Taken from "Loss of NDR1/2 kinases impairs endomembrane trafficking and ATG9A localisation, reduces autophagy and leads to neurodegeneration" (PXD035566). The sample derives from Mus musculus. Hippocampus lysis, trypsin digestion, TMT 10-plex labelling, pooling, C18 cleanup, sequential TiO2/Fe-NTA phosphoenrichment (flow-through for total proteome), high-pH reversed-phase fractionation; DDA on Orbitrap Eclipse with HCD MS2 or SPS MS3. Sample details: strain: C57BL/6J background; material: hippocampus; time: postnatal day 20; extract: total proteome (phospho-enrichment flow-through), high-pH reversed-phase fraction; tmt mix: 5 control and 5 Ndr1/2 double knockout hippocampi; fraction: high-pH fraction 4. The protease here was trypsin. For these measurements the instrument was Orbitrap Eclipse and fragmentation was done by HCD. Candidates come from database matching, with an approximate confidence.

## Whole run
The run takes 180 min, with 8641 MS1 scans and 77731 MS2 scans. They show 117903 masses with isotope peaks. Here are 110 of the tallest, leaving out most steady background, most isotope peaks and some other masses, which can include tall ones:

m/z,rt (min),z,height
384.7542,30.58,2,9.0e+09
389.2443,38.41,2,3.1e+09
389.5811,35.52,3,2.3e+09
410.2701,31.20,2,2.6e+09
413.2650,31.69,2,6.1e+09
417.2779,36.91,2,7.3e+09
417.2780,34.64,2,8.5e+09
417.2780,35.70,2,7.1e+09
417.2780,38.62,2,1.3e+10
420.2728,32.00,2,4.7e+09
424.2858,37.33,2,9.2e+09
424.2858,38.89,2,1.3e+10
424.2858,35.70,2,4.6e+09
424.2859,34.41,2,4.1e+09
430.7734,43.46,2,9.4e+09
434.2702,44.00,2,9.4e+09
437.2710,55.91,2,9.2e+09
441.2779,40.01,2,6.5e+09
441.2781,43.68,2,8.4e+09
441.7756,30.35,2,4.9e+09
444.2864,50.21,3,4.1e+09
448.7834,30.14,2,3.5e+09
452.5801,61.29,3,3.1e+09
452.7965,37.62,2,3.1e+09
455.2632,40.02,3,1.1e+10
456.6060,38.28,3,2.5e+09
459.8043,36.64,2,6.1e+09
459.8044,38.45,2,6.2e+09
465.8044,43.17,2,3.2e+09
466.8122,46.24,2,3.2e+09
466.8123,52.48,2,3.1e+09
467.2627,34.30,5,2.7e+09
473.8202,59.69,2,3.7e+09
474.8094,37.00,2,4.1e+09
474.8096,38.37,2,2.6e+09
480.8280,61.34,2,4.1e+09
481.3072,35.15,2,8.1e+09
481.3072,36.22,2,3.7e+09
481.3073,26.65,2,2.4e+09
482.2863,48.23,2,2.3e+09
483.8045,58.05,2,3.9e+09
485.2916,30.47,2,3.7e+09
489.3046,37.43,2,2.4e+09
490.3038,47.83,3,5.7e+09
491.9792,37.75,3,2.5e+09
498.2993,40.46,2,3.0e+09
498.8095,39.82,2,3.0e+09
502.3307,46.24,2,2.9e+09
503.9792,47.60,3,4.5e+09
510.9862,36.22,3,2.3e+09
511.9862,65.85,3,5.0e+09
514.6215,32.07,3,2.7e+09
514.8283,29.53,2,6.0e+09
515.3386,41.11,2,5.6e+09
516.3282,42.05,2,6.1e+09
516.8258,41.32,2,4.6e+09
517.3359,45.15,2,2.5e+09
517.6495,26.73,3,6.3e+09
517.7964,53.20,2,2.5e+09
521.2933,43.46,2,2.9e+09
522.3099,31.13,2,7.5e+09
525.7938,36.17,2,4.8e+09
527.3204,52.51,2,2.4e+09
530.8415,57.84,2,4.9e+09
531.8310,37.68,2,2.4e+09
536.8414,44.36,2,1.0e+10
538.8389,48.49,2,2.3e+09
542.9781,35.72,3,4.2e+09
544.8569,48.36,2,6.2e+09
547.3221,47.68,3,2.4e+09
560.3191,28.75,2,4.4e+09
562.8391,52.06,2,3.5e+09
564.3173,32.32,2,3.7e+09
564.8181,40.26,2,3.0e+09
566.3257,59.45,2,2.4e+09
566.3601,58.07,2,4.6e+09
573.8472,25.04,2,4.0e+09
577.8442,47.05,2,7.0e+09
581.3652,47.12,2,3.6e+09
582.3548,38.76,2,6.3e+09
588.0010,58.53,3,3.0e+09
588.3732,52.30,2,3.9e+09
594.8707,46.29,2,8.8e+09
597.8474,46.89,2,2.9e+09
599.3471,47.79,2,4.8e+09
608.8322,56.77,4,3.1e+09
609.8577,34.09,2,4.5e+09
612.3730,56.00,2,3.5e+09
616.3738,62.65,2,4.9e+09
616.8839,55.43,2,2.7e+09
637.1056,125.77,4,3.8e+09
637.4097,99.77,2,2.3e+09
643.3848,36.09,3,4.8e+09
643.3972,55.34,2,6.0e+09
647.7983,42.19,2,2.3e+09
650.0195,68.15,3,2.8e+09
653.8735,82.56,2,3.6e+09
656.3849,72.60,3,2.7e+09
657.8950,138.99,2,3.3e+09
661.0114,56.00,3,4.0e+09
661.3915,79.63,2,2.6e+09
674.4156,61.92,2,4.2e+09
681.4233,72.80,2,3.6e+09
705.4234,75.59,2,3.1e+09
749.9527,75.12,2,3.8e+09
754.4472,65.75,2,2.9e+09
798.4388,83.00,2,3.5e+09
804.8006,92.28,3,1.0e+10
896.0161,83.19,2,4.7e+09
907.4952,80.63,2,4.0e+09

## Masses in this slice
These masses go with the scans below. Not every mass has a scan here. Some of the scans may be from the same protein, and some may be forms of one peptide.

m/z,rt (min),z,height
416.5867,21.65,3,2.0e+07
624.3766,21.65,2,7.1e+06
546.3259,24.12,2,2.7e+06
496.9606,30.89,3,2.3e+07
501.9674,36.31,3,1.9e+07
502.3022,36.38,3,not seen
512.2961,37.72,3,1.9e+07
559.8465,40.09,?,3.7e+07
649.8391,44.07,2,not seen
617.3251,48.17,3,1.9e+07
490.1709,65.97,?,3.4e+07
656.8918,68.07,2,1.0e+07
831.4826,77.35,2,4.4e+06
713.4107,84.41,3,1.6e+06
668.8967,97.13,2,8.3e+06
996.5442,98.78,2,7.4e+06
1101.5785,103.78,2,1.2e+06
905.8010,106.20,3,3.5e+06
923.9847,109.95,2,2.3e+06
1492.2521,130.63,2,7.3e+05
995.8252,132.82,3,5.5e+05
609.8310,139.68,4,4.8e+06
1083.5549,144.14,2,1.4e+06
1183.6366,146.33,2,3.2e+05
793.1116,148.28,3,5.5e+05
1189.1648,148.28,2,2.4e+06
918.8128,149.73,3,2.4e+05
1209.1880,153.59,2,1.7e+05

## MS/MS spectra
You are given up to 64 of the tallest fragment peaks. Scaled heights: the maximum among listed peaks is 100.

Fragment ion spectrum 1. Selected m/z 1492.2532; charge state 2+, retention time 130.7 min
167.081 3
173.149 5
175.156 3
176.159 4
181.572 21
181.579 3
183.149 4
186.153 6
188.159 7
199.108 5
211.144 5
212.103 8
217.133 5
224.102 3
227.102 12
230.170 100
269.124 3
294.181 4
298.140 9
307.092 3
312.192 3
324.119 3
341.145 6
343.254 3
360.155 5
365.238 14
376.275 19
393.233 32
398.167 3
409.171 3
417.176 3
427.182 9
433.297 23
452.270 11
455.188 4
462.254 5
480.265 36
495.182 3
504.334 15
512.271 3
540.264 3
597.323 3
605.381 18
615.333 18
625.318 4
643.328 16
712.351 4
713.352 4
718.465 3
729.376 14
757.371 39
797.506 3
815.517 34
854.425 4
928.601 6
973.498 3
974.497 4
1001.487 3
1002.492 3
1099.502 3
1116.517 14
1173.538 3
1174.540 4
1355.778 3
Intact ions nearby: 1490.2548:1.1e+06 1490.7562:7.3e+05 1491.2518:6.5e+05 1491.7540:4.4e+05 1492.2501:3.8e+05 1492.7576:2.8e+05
Rank 1: [+229.1629]-YSYNPFDGPNENPEAELPLTAGK[+229.1629] with an M+2 precursor
Confidence: very strong
Also possible: none found
Source protein: RIMS-binding protein 2 (Rimbp2, Q80U40)
Interpreted peaks: 376.275 -> y1 +K[+229.1629]; 433.297 -> y2 +G; 504.334 -> y3 +A; 605.381 -> y4 +T; 718.465 -> y5 +L; 815.517 -> y6 +P; 928.601 -> y7 +L; 393.233 -> b1 +[+229.1629]-Y; 480.265 -> b2 +S; 643.328 -> b3 +Y; 757.371 -> b4 +N; 854.425 -> b5 +P; 1001.487 -> b6 +F; 1116.517 -> b7 +D; 1173.538 -> b8 +G; 797.506 -> y6-H2O; 462.254 -> b2-H2O; 625.318 -> b3-H2O; 1099.502 -> b7-NH3; 365.238 -> a1; 452.270 -> a2; 615.333 -> a3; 729.376 -> a4; 973.498 -> a6; 183.149 -> LP-CO internal; 199.108 -> PE-CO internal; 211.144 -> LP internal; 212.103 -> NP internal; 227.102 -> PE internal; 269.124 -> GPN internal; 294.181 -> PLT-H2O internal; 298.140 -> PEA internal; 312.192 -> PLT internal; 341.145 -> PNE internal; 360.155 -> PFD internal; 398.167 -> GPNE internal; 417.176 -> PFDG internal; 427.182 -> PEAE internal; 455.188 -> PNEN internal; 540.264 -> PEAEL internal; 230.170 -> tag ion; 974.497 -> a6 isotope; 1002.492 -> b6 isotope; 1174.540 -> b8 isotope

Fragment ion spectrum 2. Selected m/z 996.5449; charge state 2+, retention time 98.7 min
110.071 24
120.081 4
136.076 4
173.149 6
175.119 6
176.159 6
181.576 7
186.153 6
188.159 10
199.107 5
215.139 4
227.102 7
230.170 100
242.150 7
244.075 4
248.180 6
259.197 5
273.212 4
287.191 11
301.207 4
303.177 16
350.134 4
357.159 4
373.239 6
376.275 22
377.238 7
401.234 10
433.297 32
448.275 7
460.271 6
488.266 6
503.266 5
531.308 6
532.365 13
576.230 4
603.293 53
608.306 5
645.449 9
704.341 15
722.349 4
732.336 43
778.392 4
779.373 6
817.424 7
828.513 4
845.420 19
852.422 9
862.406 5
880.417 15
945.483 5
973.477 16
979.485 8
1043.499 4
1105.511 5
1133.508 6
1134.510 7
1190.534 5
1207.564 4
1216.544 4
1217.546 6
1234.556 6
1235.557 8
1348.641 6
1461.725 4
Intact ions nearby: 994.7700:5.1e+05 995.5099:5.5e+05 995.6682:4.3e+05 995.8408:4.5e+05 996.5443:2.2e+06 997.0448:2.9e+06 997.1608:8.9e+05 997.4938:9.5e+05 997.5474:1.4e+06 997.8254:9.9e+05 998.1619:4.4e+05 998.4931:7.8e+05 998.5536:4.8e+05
Rank 1: [+229.1629]-GNSDELQC[+57.0215]TLLVGK[+229.1629]
Confidence: very strong
Also possible: none found
Source protein: RIMS-binding protein 2 (Rimbp2, Q80U40)
Interpreted peaks: 376.275 -> y1 +K[+229.1629]; 433.297 -> y2 +G; 532.365 -> y3 +V; 645.449 -> y4 +L; 287.191 -> b1 +[+229.1629]-G; 401.234 -> b2 +N; 488.266 -> b3 +S; 603.293 -> b4 +D; 732.336 -> b5 +E; 845.420 -> b6 +L; 973.477 -> b7 +Q; 1133.508 -> b8 +C[+57.0215]; 1234.556 -> b9 +T; 1216.544 -> b9-H2O; 259.197 -> a1; 373.239 -> a2; 460.271 -> a3; 704.341 -> a5; 817.424 -> a6; 945.483 -> a7; 1105.511 -> a8; 215.139 -> TL internal; 242.150 -> LQ internal; 230.170 -> tag ion; 1134.510 -> b8 isotope; 1217.546 -> b9-H2O isotope; 1235.557 -> b9 isotope
Likely interfering peptide: [+229.1629]-FAC[+57.0215]NGTVIEHPEYGEVIQLQGDQR (3+), giving 175.119 -> y1; 303.177 -> y2; 448.275 -> b2; 608.306 -> b3; 722.349 -> b4; 779.373 -> b5; 880.417 -> b6; 979.485 -> b7

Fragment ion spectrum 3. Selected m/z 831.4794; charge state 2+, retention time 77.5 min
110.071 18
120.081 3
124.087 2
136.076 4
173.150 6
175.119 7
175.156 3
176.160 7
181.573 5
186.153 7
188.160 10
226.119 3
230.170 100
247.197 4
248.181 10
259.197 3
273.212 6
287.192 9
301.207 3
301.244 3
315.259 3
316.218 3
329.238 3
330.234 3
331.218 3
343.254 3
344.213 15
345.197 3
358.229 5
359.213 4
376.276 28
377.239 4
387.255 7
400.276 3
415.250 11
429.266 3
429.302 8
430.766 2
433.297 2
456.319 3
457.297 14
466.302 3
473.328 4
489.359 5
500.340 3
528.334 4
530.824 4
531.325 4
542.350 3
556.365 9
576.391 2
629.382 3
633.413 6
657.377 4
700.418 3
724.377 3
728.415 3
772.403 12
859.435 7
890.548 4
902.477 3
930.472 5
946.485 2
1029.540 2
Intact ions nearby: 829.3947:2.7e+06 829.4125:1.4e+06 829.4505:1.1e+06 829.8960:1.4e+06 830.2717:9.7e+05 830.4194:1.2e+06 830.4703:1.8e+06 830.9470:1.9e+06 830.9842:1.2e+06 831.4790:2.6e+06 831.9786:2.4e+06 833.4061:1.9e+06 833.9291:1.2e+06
Rank 1: [+229.1629]-GQLEDSAVGSLK[+229.1629]
Confidence: very strong
Also possible: none found
Source protein: Sorting nexin-16 (Snx16, Q8C080)
Interpreted peaks: 376.276 -> y1 +K[+229.1629]; 489.359 -> y2 +L; 576.391 -> y3 +S; 633.413 -> y4 +G; 890.548 -> y7 +SAV; 287.192 -> b1 +[+229.1629]-G; 415.250 -> b2 +Q; 528.334 -> b3 +L; 657.377 -> b4 +E; 772.403 -> b5 +D; 859.435 -> b6 +S; 930.472 -> b7 +A; 1029.540 -> b8 +V; 259.197 -> a1; 387.255 -> a2; 500.340 -> a3; 629.382 -> a4; 902.477 -> a7; 230.170 -> tag ion

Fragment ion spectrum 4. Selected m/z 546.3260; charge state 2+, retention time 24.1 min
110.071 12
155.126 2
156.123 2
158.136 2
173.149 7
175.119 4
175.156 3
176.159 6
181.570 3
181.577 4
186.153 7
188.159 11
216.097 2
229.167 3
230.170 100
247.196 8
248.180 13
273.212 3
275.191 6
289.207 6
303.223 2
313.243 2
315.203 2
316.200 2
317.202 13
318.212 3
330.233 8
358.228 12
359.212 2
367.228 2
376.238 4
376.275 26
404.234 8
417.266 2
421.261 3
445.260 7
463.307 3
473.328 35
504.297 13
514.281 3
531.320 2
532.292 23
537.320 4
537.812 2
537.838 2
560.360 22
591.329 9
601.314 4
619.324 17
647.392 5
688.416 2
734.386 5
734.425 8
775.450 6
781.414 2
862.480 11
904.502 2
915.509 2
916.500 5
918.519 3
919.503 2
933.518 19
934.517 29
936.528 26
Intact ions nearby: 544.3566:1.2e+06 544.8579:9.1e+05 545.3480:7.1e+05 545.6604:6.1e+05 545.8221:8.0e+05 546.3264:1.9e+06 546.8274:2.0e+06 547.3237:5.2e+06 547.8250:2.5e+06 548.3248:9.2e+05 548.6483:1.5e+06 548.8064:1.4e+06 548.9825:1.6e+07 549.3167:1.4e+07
Rank 1: unassigned

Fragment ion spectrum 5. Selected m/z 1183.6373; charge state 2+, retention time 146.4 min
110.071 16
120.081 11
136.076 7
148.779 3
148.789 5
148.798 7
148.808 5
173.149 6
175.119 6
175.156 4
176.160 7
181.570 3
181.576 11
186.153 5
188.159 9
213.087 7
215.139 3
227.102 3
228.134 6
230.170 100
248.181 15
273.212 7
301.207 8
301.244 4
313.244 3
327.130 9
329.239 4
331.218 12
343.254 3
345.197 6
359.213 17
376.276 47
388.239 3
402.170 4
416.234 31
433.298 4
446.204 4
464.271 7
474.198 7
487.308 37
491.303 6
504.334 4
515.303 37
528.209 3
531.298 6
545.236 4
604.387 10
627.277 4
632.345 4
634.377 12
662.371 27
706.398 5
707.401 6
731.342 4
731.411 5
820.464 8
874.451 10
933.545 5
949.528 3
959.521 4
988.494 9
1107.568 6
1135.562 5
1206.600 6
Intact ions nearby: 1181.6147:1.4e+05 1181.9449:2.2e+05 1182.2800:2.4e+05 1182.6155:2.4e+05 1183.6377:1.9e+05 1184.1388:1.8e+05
Rank 1: [+229.1629]-EGVFPDNFAVQISELDK[+229.1629]
Confidence: very strong
Also possible: none found
Source protein: CD2-associated protein (Cd2ap, Q9JLQ0)
Interpreted peaks: 376.276 -> y1 +K[+229.1629]; 491.303 -> y2 +D; 604.387 -> y3 +L; 820.464 -> y5 +SE; 933.545 -> y6 +I; 359.213 -> b1 +[+229.1629]-E; 416.234 -> b2 +G; 515.303 -> b3 +V; 662.371 -> b4 +F; 874.451 -> b6 +PD; 988.494 -> b7 +N; 1135.562 -> b8 +F; 1206.600 -> b9 +A; 331.218 -> a1; 388.239 -> a2; 487.308 -> a3; 634.377 -> a4; 1107.568 -> a8; 213.087 -> PD internal; 228.134 -> VQ internal; 327.130 -> PDN internal; 474.198 -> FPDN internal; 545.236 -> PDNFA internal; 120.081 -> imm(F); 230.170 -> tag ion

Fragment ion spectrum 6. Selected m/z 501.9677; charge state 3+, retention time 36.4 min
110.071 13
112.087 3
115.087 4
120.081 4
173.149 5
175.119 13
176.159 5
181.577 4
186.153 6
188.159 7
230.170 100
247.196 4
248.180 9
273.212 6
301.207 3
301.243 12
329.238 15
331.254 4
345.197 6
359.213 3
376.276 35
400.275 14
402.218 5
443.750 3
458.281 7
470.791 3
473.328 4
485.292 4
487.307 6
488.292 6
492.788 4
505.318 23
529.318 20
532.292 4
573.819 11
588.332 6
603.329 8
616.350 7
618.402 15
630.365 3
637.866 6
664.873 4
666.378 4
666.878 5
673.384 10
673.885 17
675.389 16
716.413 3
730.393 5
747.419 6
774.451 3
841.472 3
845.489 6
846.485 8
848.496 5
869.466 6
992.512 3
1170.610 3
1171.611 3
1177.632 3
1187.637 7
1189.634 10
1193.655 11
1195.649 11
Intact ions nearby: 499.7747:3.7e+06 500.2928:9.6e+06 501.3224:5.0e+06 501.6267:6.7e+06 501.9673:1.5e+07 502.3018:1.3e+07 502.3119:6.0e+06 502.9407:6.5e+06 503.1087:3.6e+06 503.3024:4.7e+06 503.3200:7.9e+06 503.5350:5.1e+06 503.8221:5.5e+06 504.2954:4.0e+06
Rank 1: [+229.1629]-VAESNRLEK[+229.1629]
Confidence: very strong
Also possible: none found
Source protein: RIMS-binding protein 2 (Rimbp2, Q80U40)
Interpreted peaks: 376.276 -> y1 +K[+229.1629]; 505.318 -> y2 +E; 618.402 -> y3 +L; 488.292 -> y6++ +SNR; 588.332 -> y8++ +AE; 329.238 -> b1 +[+229.1629]-V; 400.275 -> b2 +A; 529.318 -> b3 +E; 616.350 -> b4 +S; 730.393 -> b5 +N; 443.750 -> b6++ +R; 487.307 -> y2-H2O; 869.466 -> b6-NH3; 301.243 -> a1; 112.087 -> imm(R-NH3); 230.170 -> tag ion

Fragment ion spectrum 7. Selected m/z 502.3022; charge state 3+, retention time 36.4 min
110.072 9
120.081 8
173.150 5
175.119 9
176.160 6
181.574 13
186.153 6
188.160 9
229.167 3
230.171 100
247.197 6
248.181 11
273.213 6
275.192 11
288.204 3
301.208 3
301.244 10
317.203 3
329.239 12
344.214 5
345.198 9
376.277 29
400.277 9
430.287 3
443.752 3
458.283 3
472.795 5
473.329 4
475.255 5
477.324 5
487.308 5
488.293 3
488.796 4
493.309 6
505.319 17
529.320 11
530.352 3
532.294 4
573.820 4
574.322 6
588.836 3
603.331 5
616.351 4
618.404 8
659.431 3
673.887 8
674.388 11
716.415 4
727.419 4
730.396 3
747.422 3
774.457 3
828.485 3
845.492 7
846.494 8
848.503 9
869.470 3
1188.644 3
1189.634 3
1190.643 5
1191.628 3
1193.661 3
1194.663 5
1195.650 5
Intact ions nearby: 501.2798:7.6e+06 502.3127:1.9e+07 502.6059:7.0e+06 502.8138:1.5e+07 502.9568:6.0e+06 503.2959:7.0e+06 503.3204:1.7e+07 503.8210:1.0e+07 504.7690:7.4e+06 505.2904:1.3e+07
Rank 1: [+229.1629]-VAESNRLEK[+229.1629] with an M+1 precursor
Confidence: very strong
Also possible: none found
Source protein: RIMS-binding protein 2 (Rimbp2, Q80U40)
Interpreted peaks: 376.277 -> y1 +K[+229.1629]; 505.319 -> y2 +E; 618.404 -> y3 +L; 488.293 -> y6++ +SNR; 329.239 -> b1 +[+229.1629]-V; 400.277 -> b2 +A; 529.320 -> b3 +E; 616.351 -> b4 +S; 730.396 -> b5 +N; 443.752 -> b6++ +R; 487.308 -> y2-H2O; 869.470 -> b6-NH3; 301.244 -> a1; 230.171 -> tag ion; 488.796 -> y6++ isotope

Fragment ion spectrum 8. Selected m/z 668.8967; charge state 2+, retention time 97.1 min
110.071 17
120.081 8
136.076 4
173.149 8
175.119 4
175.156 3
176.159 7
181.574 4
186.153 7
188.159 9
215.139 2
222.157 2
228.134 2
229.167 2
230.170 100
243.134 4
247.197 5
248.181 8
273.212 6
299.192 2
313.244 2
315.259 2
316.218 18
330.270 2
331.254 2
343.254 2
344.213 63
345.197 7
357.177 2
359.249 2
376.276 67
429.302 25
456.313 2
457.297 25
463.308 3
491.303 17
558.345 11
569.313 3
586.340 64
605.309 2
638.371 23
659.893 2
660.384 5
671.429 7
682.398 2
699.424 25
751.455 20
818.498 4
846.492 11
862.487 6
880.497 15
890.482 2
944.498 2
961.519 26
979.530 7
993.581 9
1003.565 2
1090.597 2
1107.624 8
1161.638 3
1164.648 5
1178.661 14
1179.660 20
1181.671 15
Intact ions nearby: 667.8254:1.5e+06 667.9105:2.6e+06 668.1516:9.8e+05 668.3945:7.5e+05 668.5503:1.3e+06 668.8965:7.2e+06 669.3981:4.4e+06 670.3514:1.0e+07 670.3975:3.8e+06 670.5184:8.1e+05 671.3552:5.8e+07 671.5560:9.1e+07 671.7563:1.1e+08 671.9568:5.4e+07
Rank 1: [+229.1629]-NIELFDK[+229.1629]
Confidence: very strong
Also possible: none found
Source protein: BTB/POZ domain-containing adapter for CUL3-mediated RhoA degradation protein 3 (Kctd10, Q922M3) (or a close relative)
Interpreted peaks: 376.276 -> y1 +K[+229.1629]; 491.303 -> y2 +D; 638.371 -> y3 +F; 751.455 -> y4 +L; 880.497 -> y5 +E; 993.581 -> y6 +I; 344.213 -> b1 +[+229.1629]-N; 457.297 -> b2 +I; 586.340 -> b3 +E; 699.424 -> b4 +L; 846.492 -> b5 +F; 961.519 -> b6 +D; 359.249 -> y1-NH3; 862.487 -> y5-H2O; 569.313 -> b3-NH3; 682.398 -> b4-NH3; 944.498 -> b6-NH3; 316.218 -> a1; 429.302 -> a2; 558.345 -> a3; 671.429 -> a4; 818.498 -> a5; 659.893 -> p-H2O++; 660.384 -> p-NH3++; 215.139 -> IE-CO internal; 243.134 -> IE internal; 120.081 -> imm(F); 230.170 -> tag ion

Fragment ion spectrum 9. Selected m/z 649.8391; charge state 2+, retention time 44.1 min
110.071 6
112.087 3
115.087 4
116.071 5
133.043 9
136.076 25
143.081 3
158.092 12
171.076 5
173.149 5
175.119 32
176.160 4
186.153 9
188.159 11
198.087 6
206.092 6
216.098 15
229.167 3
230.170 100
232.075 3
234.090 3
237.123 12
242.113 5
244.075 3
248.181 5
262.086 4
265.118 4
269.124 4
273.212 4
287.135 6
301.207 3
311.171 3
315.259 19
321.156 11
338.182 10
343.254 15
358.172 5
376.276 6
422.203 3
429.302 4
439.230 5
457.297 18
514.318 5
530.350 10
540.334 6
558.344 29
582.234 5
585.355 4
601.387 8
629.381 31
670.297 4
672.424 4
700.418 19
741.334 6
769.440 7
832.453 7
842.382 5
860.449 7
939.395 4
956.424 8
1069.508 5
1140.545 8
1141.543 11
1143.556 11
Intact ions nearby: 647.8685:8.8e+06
Rank 1: [+229.1629]-LNTAAC[+57.0215]TYR
Confidence: very strong
Also possible: none found
Source protein: RIMS-binding protein 2 (Rimbp2, Q80U40)
Interpreted peaks: 175.119 -> y1 +R; 338.182 -> y2 +Y; 439.230 -> y3 +T; 670.297 -> y5 +AC[+57.0215]; 741.334 -> y6 +A; 842.382 -> y7 +T; 956.424 -> y8 +N; 343.254 -> b1 +[+229.1629]-L; 457.297 -> b2 +N; 558.344 -> b3 +T; 629.381 -> b4 +A; 700.418 -> b5 +A; 860.449 -> b6 +C[+57.0215]; 158.092 -> y1-NH3; 321.156 -> y2-NH3; 422.203 -> y3-NH3; 582.234 -> y4-NH3; 939.395 -> y8-NH3; 540.334 -> b3-H2O; 315.259 -> a1; 429.302 -> a2; 530.350 -> a3; 601.387 -> a4; 672.424 -> a5; 832.453 -> a6; 115.087 -> AA-CO internal; 143.081 -> AA internal; 198.087 -> NT-H2O internal; 216.098 -> NT internal; 232.075 -> AC[+57.0215] internal; 234.090 -> C[+57.0215]T-CO internal; 237.123 -> TY-CO internal; 244.075 -> C[+57.0215]T-H2O internal; 262.086 -> C[+57.0215]T internal; 265.118 -> TY internal; 269.124 -> NTA-H2O internal; 287.135 -> NTA internal; 358.172 -> NTAA internal; 112.087 -> imm(R-NH3); 133.043 -> imm(C(cam)); 136.076 -> imm(Y); 230.170 -> tag ion

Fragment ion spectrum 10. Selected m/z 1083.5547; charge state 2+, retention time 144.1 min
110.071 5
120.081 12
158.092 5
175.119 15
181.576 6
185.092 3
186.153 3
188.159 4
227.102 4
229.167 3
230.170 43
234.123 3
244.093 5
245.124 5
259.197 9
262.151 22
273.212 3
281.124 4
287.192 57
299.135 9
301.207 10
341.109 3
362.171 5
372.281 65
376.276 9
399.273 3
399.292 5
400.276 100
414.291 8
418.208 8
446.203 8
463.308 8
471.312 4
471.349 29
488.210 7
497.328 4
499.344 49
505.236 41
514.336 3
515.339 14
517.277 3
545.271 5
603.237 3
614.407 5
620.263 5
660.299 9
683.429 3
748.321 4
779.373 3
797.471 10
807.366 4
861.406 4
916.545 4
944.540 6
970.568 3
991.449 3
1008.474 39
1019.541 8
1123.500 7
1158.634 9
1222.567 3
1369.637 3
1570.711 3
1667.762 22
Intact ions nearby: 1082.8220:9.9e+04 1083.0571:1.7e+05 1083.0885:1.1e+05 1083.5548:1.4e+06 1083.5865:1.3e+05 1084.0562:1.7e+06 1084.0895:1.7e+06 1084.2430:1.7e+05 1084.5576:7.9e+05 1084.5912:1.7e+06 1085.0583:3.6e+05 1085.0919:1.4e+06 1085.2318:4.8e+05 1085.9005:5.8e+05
Rank 1: [+229.1629]-GLVPSNFVDFIQDNESR
Confidence: very strong
Also possible: none found
Source protein: RIMS-binding protein 2 (Rimbp2, Q80U40)
Interpreted peaks: 175.119 -> y1 +R; 262.151 -> y2 +S; 505.236 -> y4 +NE; 620.263 -> y5 +D; 748.321 -> y6 +Q; 861.406 -> y7 +I; 1008.474 -> y8 +F; 1123.500 -> y9 +D; 1222.567 -> y10 +V; 1369.637 -> y11 +F; 1570.711 -> y13 +SN; 1667.762 -> y14 +P; 287.192 -> b1 +[+229.1629]-G; 400.276 -> b2 +L; 499.344 -> b3 +V; 683.429 -> b5 +PS; 797.471 -> b6 +N; 944.540 -> b7 +F; 1158.634 -> b9 +VD; 158.092 -> y1-NH3; 245.124 -> y2-NH3; 488.210 -> y4-NH3; 603.237 -> y5-NH3; 991.449 -> y8-NH3; 259.197 -> a1; 372.281 -> a2; 471.349 -> a3; 916.545 -> a7; 185.092 -> PS internal; 244.093 -> QD internal; 281.124 -> PSN-H2O internal; 299.135 -> PSN internal; 362.171 -> FVD internal; 446.203 -> PSNF internal; 545.271 -> PSNFV internal; 660.299 -> PSNFVD internal; 120.081 -> imm(F); 230.170 -> tag ion

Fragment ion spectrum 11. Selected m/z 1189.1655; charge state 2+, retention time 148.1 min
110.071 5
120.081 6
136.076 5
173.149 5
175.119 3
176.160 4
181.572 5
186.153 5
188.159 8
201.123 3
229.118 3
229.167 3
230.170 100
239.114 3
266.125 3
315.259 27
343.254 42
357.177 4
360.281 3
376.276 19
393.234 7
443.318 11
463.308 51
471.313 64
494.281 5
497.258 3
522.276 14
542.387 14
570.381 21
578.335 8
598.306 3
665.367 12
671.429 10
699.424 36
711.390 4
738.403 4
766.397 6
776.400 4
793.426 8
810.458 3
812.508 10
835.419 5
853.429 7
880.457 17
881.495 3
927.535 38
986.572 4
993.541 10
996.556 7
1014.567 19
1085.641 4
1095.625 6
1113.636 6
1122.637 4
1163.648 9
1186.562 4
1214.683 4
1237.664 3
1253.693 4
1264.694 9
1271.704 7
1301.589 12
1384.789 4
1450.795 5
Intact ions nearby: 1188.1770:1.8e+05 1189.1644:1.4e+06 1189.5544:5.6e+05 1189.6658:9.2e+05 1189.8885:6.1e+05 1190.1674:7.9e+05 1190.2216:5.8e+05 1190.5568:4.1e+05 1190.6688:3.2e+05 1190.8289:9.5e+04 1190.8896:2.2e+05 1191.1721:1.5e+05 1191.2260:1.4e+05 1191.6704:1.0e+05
Rank 1: [+229.1629]-LQVELDSVTGLLSQSDSK[+229.1629]
Confidence: very strong
Also possible: none found
Source protein: Myosin-9 (Myh9, Q8VDD5)
Interpreted peaks: 376.276 -> y1 +K[+229.1629]; 463.308 -> y2 +S; 578.335 -> y3 +D; 665.367 -> y4 +S; 793.426 -> y5 +Q; 880.457 -> y6 +S; 993.541 -> y7 +L; 1163.648 -> y9 +GL; 1264.694 -> y10 +T; 1450.795 -> y12 +SV; 343.254 -> b1 +[+229.1629]-L; 471.313 -> b2 +Q; 570.381 -> b3 +V; 699.424 -> b4 +E; 812.508 -> b5 +L; 927.535 -> b6 +D; 1014.567 -> b7 +S; 1113.636 -> b8 +V; 1214.683 -> b9 +T; 1271.704 -> b10 +G; 1384.789 -> b11 +L; 776.400 -> y5-NH3; 996.556 -> b7-H2O; 1095.625 -> b8-H2O; 1253.693 -> b10-H2O; 315.259 -> a1; 443.318 -> a2; 542.387 -> a3; 671.429 -> a4; 986.572 -> a7; 1085.641 -> a8; 201.123 -> VT internal; 229.118 -> VE internal; 357.177 -> QVE internal; 230.170 -> tag ion
Likely interfering peptide: [+229.1629]-YEPFSFADDIGSNNC[+57.0215]GYYDLQAVLTHQGR (3+), giving 175.119 -> y1; 497.258 -> y4; 522.276 -> b2; 598.306 -> y5; 711.390 -> y6; 766.397 -> b4; 810.458 -> y7; 853.429 -> b5; 881.495 -> y8; 1122.637 -> y10; 1186.562 -> b8; 1237.664 -> y11; 1301.589 -> b9

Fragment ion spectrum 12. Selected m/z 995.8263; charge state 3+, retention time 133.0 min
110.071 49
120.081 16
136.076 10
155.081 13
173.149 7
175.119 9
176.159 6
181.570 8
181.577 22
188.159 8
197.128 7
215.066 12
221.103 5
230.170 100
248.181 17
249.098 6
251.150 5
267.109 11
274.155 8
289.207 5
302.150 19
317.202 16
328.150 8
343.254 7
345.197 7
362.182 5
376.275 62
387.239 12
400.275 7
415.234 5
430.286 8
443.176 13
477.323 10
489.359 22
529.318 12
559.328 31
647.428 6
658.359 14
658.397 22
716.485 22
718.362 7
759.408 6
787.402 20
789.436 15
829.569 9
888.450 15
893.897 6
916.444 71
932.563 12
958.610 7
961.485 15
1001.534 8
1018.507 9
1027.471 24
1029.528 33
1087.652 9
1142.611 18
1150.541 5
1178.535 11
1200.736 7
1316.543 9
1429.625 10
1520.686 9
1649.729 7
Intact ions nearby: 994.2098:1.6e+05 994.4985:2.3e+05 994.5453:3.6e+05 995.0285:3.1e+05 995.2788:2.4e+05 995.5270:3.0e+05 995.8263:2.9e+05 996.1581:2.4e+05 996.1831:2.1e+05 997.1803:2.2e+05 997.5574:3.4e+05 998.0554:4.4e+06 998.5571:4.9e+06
Rank 1: [+229.1629]-GIEEEEILPGFILC[+57.0215]EPSNLC[+57.0215]HSGR
Confidence: strong
Also possible: none found
Source protein: Eukaryotic peptide chain release factor GTP-binding subunit ERF3B (Gspt2, Q149F3)
Interpreted peaks: 175.119 -> y1 +R; 1027.471 -> y9; 1316.543 -> y11 +C[+57.0215]E; 1429.625 -> y12 +L; 400.275 -> b2 +[+229.1629]-GI; 529.318 -> b3 +E; 658.359 -> b4 +E; 787.402 -> b5 +E; 916.444 -> b6 +E; 1029.528 -> b7 +I; 1142.611 -> b8 +L; 759.408 -> a5; 888.450 -> a6; 1001.534 -> a7; 302.150 -> PGF internal; 415.234 -> LPGF internal; 110.071 -> imm(H); 120.081 -> imm(F); 230.170 -> tag ion

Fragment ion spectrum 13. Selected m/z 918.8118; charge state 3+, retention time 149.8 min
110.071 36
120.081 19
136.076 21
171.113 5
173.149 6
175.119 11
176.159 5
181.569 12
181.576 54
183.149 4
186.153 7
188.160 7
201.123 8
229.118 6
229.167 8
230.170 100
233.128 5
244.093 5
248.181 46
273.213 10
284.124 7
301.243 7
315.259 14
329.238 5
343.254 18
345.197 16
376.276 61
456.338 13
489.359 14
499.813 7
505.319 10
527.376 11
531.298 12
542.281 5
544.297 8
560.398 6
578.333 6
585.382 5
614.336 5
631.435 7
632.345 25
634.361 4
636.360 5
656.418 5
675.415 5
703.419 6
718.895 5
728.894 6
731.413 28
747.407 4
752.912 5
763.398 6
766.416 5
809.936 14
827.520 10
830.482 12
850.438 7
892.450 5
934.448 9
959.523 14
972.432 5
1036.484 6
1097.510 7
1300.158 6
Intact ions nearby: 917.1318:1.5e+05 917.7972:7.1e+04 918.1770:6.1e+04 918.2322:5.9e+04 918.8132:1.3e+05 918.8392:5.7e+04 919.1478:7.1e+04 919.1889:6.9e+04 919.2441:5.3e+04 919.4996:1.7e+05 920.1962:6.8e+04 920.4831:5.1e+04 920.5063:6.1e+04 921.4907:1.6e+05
Rank 1: [+229.1629]-LLEDRVAEFTTNLMEEEEK[+229.1629]
Confidence: very strong
Also possible: none found
Source protein: Myosin-9 (Myh9, Q8VDD5)
Interpreted peaks: 376.276 -> y1 +K[+229.1629]; 505.319 -> y2 +E; 634.361 -> y3 +E; 763.398 -> y4 +E; 892.450 -> y5 +E; 343.254 -> b1 +[+229.1629]-L; 456.338 -> b2 +L; 585.382 -> b3 +E; 578.333 -> b8++; 752.912 -> b11++ +FTT; 809.936 -> b12++ +N; 315.259 -> a1; 120.081 -> imm(F); 230.170 -> tag ion

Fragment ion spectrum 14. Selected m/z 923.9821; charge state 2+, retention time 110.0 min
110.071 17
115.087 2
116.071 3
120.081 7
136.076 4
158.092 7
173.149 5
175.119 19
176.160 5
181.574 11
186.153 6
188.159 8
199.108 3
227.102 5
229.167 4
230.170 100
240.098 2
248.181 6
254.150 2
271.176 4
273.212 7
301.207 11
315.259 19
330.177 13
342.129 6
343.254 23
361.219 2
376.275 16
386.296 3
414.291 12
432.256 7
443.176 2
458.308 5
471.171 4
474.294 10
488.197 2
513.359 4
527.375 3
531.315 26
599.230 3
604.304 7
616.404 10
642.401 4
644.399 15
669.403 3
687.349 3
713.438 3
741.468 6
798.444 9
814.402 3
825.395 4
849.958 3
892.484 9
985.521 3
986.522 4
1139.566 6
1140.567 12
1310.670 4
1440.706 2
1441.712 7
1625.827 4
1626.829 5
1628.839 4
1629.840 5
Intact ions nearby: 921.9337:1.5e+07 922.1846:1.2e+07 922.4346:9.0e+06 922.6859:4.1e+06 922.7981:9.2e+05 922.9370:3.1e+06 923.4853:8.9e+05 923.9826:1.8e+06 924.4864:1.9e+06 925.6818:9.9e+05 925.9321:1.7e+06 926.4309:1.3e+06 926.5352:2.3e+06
Rank 1: [+229.1629]-IMGIPEDEQM[+15.9949]GLLR
Confidence: moderate
Also possible: none found
Source protein: Myosin-9 (Myh9, Q8VDD5), if the peptide is right
Interpreted peaks: 175.119 -> y1 +R; 458.308 -> y4 +GLL; 343.254 -> b1 +[+229.1629]-I; 474.294 -> b2 +M; 531.315 -> b3 +G; 644.399 -> b4 +I; 985.521 -> b7 +PED; 158.092 -> y1-NH3; 271.176 -> y2-NH3; 669.403 -> y6-CH4SO; 798.444 -> y7-CH4SO; 1139.566 -> y10-CH4SO; 1440.706 -> y13-CH4SO; 315.259 -> a1; 616.404 -> a4; 342.129 -> PED internal; 471.171 -> PEDE internal; 599.230 -> PEDEQ internal; 230.170 -> tag ion; 986.522 -> b7 isotope

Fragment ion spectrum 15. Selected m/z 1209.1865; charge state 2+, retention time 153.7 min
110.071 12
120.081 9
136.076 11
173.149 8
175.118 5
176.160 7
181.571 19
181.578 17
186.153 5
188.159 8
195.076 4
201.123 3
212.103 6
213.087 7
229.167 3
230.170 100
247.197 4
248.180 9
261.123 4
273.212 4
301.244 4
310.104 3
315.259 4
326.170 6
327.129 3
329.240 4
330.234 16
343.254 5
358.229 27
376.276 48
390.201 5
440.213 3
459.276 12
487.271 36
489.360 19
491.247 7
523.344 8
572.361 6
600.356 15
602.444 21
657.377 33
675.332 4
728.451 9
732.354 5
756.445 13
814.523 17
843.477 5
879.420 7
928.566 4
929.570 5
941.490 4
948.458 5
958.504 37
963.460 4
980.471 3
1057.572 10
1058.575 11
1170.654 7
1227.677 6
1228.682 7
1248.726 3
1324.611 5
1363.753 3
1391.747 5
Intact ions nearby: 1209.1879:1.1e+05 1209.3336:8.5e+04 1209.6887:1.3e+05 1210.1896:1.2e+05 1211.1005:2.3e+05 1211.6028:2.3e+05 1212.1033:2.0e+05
Rank 1: [+229.1629]-QELGVSDVLGYVNPDLLK[+229.1629]
Confidence: very strong
Also possible: none found
Source protein: Transmembrane protein 127 (Tmem127, Q8BGP5)
Interpreted peaks: 376.276 -> y1 +K[+229.1629]; 489.360 -> y2 +L; 602.444 -> y3 +L; 814.523 -> y5 +PD; 928.566 -> y6 +N; 358.229 -> b1 +[+229.1629]-Q; 487.271 -> b2 +E; 600.356 -> b3 +L; 657.377 -> b4 +G; 756.445 -> b5 +V; 843.477 -> b6 +S; 958.504 -> b7 +D; 1057.572 -> b8 +V; 1170.654 -> b9 +L; 1227.677 -> b10 +G; 330.234 -> a1; 459.276 -> a2; 572.361 -> a3; 728.451 -> a5; 212.103 -> NP internal; 213.087 -> PD internal; 326.170 -> PDL internal; 327.129 -> NPD internal; 440.213 -> NPDL internal; 136.076 -> imm(Y); 230.170 -> tag ion; 929.570 -> y6 isotope; 1058.575 -> b8 isotope; 1228.682 -> b10 isotope

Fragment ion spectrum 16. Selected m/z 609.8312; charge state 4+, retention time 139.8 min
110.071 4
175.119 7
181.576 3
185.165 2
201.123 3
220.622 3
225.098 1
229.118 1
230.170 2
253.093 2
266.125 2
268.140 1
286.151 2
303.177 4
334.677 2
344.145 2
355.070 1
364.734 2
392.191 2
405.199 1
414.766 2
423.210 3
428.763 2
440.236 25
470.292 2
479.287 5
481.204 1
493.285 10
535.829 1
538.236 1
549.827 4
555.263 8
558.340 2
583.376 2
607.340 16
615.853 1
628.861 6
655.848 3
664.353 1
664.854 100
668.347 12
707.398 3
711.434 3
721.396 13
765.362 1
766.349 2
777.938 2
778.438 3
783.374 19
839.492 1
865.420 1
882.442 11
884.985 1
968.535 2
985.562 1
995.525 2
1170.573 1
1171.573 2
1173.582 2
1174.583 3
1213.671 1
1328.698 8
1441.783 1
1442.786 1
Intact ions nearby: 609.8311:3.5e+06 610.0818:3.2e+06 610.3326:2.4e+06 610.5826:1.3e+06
Rank 1: [+229.1629]-TRLQQELDDLLVDLDHQR
Confidence: very strong
Also possible: none found
Source protein: Myosin-9 (Myh9, Q8VDD5)
Interpreted peaks: 175.119 -> y1 +R; 303.177 -> y2 +Q; 440.236 -> y3 +H; 220.622 -> y3++; 555.263 -> y4 +D; 668.347 -> y5 +L; 334.677 -> y5++; 783.374 -> y6 +D; 392.191 -> y6++; 882.442 -> y7 +V; 995.525 -> y8 +L; 364.734 -> b4++; 428.763 -> b5++ +Q; 985.562 -> b6 +E; 493.285 -> b6++; 549.827 -> b7++ +L; 1213.671 -> b8 +D; 607.340 -> b8++; 1328.698 -> b9 +D; 664.854 -> b9++; 1441.783 -> b10 +L; 721.396 -> b10++; 777.938 -> b11++ +L; 884.985 -> b13++ +VD; 286.151 -> y2-NH3; 423.210 -> y3-NH3; 538.236 -> y4-NH3; 765.362 -> y6-H2O; 766.349 -> y6-NH3; 865.420 -> y7-NH3; 470.292 -> b2-NH3; 583.376 -> b3-NH3; 711.434 -> b4-NH3; 839.492 -> b5-NH3; 968.535 -> b6-NH3; 655.848 -> b9-H2O++; 201.123 -> LD-CO internal; 225.098 -> DH-CO internal; 229.118 -> LD internal; 253.093 -> DH internal; 266.125 -> HQ internal; 344.145 -> LDD internal; 481.204 -> DLDH internal; 110.071 -> imm(H); 230.170 -> tag ion; 778.438 -> b11++ isotope; 1442.786 -> b10 isotope

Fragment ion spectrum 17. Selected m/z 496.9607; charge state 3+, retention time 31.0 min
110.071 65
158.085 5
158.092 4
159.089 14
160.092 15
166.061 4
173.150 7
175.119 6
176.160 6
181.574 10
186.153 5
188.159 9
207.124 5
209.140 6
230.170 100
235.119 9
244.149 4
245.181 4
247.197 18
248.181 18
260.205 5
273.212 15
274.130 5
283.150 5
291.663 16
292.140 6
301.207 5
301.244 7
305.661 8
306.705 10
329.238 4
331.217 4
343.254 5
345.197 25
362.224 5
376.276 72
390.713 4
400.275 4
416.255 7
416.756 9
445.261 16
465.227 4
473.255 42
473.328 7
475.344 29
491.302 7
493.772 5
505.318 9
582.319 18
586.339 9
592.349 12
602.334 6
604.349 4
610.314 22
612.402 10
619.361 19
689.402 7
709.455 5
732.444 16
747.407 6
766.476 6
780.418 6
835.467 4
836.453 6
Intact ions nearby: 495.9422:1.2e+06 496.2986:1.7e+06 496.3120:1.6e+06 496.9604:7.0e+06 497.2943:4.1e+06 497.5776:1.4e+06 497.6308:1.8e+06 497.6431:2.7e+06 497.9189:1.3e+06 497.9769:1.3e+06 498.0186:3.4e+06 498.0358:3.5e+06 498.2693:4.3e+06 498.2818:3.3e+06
Rank 1: [+229.1629]-DQHLGPHVK[+229.1629]
Confidence: very strong
Also possible: none found
Source protein: RIMS-binding protein 2 (Rimbp2, Q80U40)
Interpreted peaks: 376.276 -> y1 +K[+229.1629]; 475.344 -> y2 +V; 612.402 -> y3 +H; 306.705 -> y3++; 709.455 -> y4 +P; 766.476 -> y5 +G; 345.197 -> b1 +[+229.1629]-D; 473.255 -> b2 +Q; 610.314 -> b3 +H; 305.661 -> b3++; 780.418 -> b5 +LG; 390.713 -> b5++; 445.261 -> a2; 582.319 -> a3; 207.124 -> PH-CO internal; 235.119 -> PH internal; 292.140 -> GPH internal; 110.071 -> imm(H); 230.170 -> tag ion

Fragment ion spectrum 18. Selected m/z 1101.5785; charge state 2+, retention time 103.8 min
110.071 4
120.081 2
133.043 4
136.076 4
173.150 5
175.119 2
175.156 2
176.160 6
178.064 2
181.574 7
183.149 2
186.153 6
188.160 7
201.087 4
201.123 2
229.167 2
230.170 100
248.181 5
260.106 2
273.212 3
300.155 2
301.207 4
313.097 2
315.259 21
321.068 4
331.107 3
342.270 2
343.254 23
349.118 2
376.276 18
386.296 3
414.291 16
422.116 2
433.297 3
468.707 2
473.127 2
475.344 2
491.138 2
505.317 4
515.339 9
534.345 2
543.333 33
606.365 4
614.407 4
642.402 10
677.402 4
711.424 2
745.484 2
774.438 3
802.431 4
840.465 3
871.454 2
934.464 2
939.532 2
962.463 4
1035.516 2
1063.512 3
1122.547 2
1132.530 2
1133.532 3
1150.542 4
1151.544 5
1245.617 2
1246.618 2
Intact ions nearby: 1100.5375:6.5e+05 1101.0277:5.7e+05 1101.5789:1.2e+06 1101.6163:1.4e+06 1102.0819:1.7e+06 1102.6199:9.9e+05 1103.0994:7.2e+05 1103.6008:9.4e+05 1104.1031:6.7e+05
Rank 1: [+229.1629]-IAEVC[+57.0215]C[+57.0215]TSIVYATEK[+229.1629]
Confidence: weak
Also possible: [+229.1629]-LAEVC[+57.0215]C[+57.0215]TSIVYATEK[+229.1629] (weak)
I/L variants: identical fragment masses.
Source protein: BTB/POZ domain-containing adapter for CUL3-mediated RhoA degradation protein 3 (Kctd10, Q922M3) (or a close relative)
Interpreted peaks for the first candidate: 376.276 -> y1 +K[+229.1629]; 505.317 -> y2 +E; 606.365 -> y3 +T; 677.402 -> y4 +A; 840.465 -> y5 +Y; 939.532 -> y6 +V; 343.254 -> b1 +[+229.1629]-I; 414.291 -> b2 +A; 543.333 -> b3 +E; 642.402 -> b4 +V; 802.431 -> b5 +C[+57.0215]; 962.463 -> b6 +C[+57.0215]; 1063.512 -> b7 +T; 1150.542 -> b8 +S; 1132.530 -> b8-H2O; 1245.617 -> b9-H2O; 315.259 -> a1; 386.296 -> a2; 515.339 -> a3; 614.407 -> a4; 774.438 -> a5; 934.464 -> a6; 1035.516 -> a7; 1122.547 -> a8; 201.087 -> AE internal; 201.123 -> SI internal; 260.106 -> VC[+57.0215] internal; 300.155 -> AEV internal; 321.068 -> C[+57.0215]C[+57.0215] internal; 331.107 -> C[+57.0215]TS-H2O internal; 349.118 -> C[+57.0215]TS internal; 422.116 -> C[+57.0215]C[+57.0215]T internal; 133.043 -> imm(C(cam)); 136.076 -> imm(Y); 230.170 -> tag ion; 1133.532 -> b8-H2O isotope; 1151.544 -> b8 isotope; 1246.618 -> b9-H2O isotope

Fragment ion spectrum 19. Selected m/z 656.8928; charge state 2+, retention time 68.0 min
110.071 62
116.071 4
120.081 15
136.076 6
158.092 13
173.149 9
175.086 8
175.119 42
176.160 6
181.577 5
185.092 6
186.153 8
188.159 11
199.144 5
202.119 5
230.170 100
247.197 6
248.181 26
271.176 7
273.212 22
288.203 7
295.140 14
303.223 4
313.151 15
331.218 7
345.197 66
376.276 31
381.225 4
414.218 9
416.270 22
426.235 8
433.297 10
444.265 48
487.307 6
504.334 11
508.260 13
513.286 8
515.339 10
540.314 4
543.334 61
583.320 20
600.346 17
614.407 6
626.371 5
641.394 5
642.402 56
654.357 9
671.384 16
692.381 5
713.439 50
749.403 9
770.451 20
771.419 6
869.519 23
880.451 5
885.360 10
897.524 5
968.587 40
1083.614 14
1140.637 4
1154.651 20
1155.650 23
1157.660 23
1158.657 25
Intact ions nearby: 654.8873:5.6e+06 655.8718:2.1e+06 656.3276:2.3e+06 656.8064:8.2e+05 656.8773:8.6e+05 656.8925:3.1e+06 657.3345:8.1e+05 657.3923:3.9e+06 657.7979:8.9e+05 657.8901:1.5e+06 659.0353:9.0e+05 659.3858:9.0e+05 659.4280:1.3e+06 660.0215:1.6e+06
Rank 1: [+229.1629]-DVVVAPSQLR
Confidence: very strong
Also possible: none found
Source protein: RIMS-binding protein 2 (Rimbp2, Q80U40)
Interpreted peaks: 175.119 -> y1 +R; 288.203 -> y2 +L; 600.346 -> y5 +PSQ; 671.384 -> y6 +A; 770.451 -> y7 +V; 869.519 -> y8 +V; 968.587 -> y9 +V; 345.197 -> b1 +[+229.1629]-D; 444.265 -> b2 +V; 543.334 -> b3 +V; 642.402 -> b4 +V; 713.439 -> b5 +A; 897.524 -> b7 +PS; 158.092 -> y1-NH3; 271.176 -> y2-NH3; 583.320 -> y5-NH3; 654.357 -> y6-NH3; 416.270 -> a2; 515.339 -> a3; 614.407 -> a4; 185.092 -> PS internal; 199.144 -> VV internal; 295.140 -> PSQ-H2O internal; 313.151 -> PSQ internal; 426.235 -> PSQL internal; 230.170 -> tag ion

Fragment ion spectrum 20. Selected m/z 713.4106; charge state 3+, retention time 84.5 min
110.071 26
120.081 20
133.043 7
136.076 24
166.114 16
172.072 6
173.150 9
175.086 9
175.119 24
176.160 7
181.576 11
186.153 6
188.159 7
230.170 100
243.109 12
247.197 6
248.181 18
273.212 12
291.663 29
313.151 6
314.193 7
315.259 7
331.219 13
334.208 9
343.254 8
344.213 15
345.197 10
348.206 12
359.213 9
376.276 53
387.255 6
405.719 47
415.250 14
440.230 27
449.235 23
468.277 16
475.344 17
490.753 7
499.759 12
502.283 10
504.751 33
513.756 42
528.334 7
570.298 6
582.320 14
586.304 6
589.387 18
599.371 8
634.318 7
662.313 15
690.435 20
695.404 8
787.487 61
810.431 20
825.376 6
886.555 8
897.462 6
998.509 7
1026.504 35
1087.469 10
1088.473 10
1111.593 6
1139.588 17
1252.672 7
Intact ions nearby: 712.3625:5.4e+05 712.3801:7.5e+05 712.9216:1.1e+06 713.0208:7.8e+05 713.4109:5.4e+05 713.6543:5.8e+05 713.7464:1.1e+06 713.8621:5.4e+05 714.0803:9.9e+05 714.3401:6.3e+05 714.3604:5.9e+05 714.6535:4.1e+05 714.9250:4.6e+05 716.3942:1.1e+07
Rank 1: [+229.1629]-THNLDSELIVPTNVK[+229.1629]
Confidence: very strong
Also possible: none found
Source protein: PH-interacting protein (Phip, Q8VDD9)
Interpreted peaks: 376.276 -> y1 +K[+229.1629]; 475.344 -> y2 +V; 589.387 -> y3 +N; 690.435 -> y4 +T; 787.487 -> y5 +P; 886.555 -> y6 +V; 331.219 -> b1 +[+229.1629]-T; 468.277 -> b2 +H; 582.320 -> b3 +N; 291.663 -> b3++; 695.404 -> b4 +L; 348.206 -> b4++; 810.431 -> b5 +D; 405.719 -> b5++; 897.462 -> b6 +S; 449.235 -> b6++; 1026.504 -> b7 +E; 513.756 -> b7++; 1139.588 -> b8 +L; 570.298 -> b8++; 1252.672 -> b9 +I; 440.230 -> b6-H2O++; 504.751 -> b7-H2O++; 998.509 -> a7; 1111.593 -> a8; 313.151 -> PTN internal; 110.071 -> imm(H); 230.170 -> tag ion

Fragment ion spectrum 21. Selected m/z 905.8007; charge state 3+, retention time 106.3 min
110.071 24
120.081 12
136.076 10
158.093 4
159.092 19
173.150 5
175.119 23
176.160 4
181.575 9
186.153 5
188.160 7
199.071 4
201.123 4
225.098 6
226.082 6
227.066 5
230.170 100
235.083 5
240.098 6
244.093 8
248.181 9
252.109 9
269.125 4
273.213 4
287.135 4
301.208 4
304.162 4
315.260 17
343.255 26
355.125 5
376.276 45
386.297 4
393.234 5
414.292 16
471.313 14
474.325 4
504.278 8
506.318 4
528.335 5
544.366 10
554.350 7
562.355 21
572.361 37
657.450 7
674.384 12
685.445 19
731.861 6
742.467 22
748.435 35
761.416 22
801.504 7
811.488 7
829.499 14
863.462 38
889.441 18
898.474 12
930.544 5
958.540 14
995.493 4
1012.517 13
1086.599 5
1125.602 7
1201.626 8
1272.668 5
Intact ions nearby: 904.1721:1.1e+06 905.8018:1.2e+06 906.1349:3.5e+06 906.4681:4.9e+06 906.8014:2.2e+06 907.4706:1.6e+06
Rank 1: [+229.1629]-LAGTLGSEQDQNFLNHSGISLER
Confidence: very strong
Also possible: none found
Source protein: RIMS-binding protein 2 (Rimbp2, Q80U40)
Interpreted peaks: 175.119 -> y1 +R; 304.162 -> y2 +E; 504.278 -> y4 +SL; 674.384 -> y6 +GI; 761.416 -> y7 +S; 898.474 -> y8 +H; 1012.517 -> y9 +N; 1125.602 -> y10 +L; 1272.668 -> y11 +F; 343.255 -> b1 +[+229.1629]-L; 414.292 -> b2 +A; 471.313 -> b3 +G; 572.361 -> b4 +T; 685.445 -> b5 +L; 742.467 -> b6 +G; 829.499 -> b7 +S; 958.540 -> b8 +E; 1086.599 -> b9 +Q; 1201.626 -> b10 +D; 158.093 -> y1-NH3; 287.135 -> y2-NH3; 995.493 -> y9-NH3; 554.350 -> b4-H2O; 811.488 -> b7-H2O; 315.260 -> a1; 386.297 -> a2; 544.366 -> a4; 657.450 -> a5; 801.504 -> a7; 930.544 -> a8; 201.123 -> IS internal; 225.098 -> HS internal; 244.093 -> QD internal; 252.109 -> NH internal; 110.071 -> imm(H); 120.081 -> imm(F); 230.170 -> tag ion

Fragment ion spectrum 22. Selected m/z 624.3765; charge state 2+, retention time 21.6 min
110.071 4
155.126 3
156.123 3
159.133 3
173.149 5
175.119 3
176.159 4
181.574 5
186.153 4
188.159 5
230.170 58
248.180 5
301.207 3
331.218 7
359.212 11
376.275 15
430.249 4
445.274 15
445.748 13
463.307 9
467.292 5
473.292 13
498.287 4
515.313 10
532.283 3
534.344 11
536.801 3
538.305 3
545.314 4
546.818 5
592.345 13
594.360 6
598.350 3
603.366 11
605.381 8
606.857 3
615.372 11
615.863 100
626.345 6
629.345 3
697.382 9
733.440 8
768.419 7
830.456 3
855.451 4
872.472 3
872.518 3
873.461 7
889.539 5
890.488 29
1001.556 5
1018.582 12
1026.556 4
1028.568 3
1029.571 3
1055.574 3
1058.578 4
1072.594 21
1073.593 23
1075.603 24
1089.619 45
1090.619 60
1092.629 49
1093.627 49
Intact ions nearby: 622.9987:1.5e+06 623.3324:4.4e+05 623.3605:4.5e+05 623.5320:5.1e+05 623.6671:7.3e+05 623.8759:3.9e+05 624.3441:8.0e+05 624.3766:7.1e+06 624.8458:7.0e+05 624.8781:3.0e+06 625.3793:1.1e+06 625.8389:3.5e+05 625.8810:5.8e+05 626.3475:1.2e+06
Rank 1: [+229.1629]-ERQAASK[+229.1629]
Confidence: very strong
Also possible: none found
Source protein: Myosin-9 (Myh9, Q8VDD5)
Interpreted peaks: 376.275 -> y1 +K[+229.1629]; 463.307 -> y2 +S; 534.344 -> y3 +A; 605.381 -> y4 +A; 733.440 -> y5 +Q; 889.539 -> y6 +R; 445.274 -> y6++; 359.212 -> b1 +[+229.1629]-E; 515.313 -> b2 +R; 872.472 -> b6; 872.518 -> y6-NH3; 498.287 -> b2-NH3; 626.345 -> b3-NH3; 697.382 -> b4-NH3; 768.419 -> b5-NH3; 855.451 -> b6-NH3; 331.218 -> a1; 615.372 -> p-H2O++; 615.863 -> p-NH3++; 230.170 -> tag ion

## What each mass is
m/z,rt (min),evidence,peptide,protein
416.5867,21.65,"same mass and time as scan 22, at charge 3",[+229.1629]-ERQAASK[+229.1629],Myh9
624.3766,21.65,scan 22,[+229.1629]-ERQAASK[+229.1629],Myh9
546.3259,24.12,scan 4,unlabelled,-
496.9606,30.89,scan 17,[+229.1629]-DQHLGPHVK[+229.1629],Rimbp2
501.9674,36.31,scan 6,[+229.1629]-VAESNRLEK[+229.1629],Rimbp2
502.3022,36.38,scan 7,[+229.1629]-VAESNRLEK[+229.1629] with an M+1 precursor,Rimbp2
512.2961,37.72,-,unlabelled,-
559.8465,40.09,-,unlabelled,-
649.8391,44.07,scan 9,[+229.1629]-LNTAAC[+57.0215]TYR,Rimbp2
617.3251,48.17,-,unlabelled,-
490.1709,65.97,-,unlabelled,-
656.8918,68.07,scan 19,[+229.1629]-DVVVAPSQLR,Rimbp2
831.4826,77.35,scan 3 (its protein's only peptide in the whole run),[+229.1629]-GQLEDSAVGSLK[+229.1629],Snx16 (rests on one peptide)
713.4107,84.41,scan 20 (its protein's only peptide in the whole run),[+229.1629]-THNLDSELIVPTNVK[+229.1629],Phip (rests on one peptide)
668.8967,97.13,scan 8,[+229.1629]-NIELFDK[+229.1629],Kctd10 (or a close relative)
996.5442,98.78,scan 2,[+229.1629]-GNSDELQC[+57.0215]TLLVGK[+229.1629],Rimbp2
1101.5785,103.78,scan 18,[+229.1629]-IAEVC[+57.0215]C[+57.0215]TSIVYATEK[+229.1629] (I or L uncertain),Kctd10 (or a close relative)
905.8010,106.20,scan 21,[+229.1629]-LAGTLGSEQDQNFLNHSGISLER,Rimbp2
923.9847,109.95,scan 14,[+229.1629]-IMGIPEDEQM[+15.9949]GLLR (uncertain),"Myh9, if the peptide is right"
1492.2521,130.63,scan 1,[+229.1629]-YSYNPFDGPNENPEAELPLTAGK[+229.1629] with an M+2 precursor,Rimbp2
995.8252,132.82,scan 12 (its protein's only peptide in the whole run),[+229.1629]-GIEEEEILPGFILC[+57.0215]EPSNLC[+57.0215]HSGR,Gspt2 (rests on one peptide)
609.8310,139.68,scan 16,[+229.1629]-TRLQQELDDLLVDLDHQR,Myh9
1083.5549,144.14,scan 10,[+229.1629]-GLVPSNFVDFIQDNESR,Rimbp2
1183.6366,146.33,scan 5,[+229.1629]-EGVFPDNFAVQISELDK[+229.1629],Cd2ap
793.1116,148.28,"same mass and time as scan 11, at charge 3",[+229.1629]-LQVELDSVTGLLSQSDSK[+229.1629],Myh9
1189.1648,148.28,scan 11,[+229.1629]-LQVELDSVTGLLSQSDSK[+229.1629],Myh9
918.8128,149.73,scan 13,[+229.1629]-LLEDRVAEFTTNLMEEEEK[+229.1629],Myh9
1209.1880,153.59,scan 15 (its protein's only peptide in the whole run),[+229.1629]-QELGVSDVLGYVNPDLLK[+229.1629],Tmem127 (rests on one peptide)

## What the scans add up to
- Scans 1, 2, 6, 7, 9, 10, 17, 19 and 21: 8 peptides of RIMS-binding protein 2 (Rimbp2, Q80U40). These scans cover residues 190-212, 236-275, 371-379, 389-412, 624-632 and 696-704 of its 1072 residues.
- Scans 8 and 18: 2 peptides of BTB/POZ domain-containing adapter for CUL3-mediated RhoA degradation protein 3 (Kctd10, Q922M3). These scans cover residues 185-191 and 223-237 of its 315 residues. Each could also come from a close relative.
- Scans 11, 13, 16 and 22: 4 peptides of Myosin-9 (Myh9, Q8VDD5). These scans cover residues 996-1014, 1278-1295, 1416-1433 and 1829-1835 of its 1960 residues. Scan 14 may belong here too.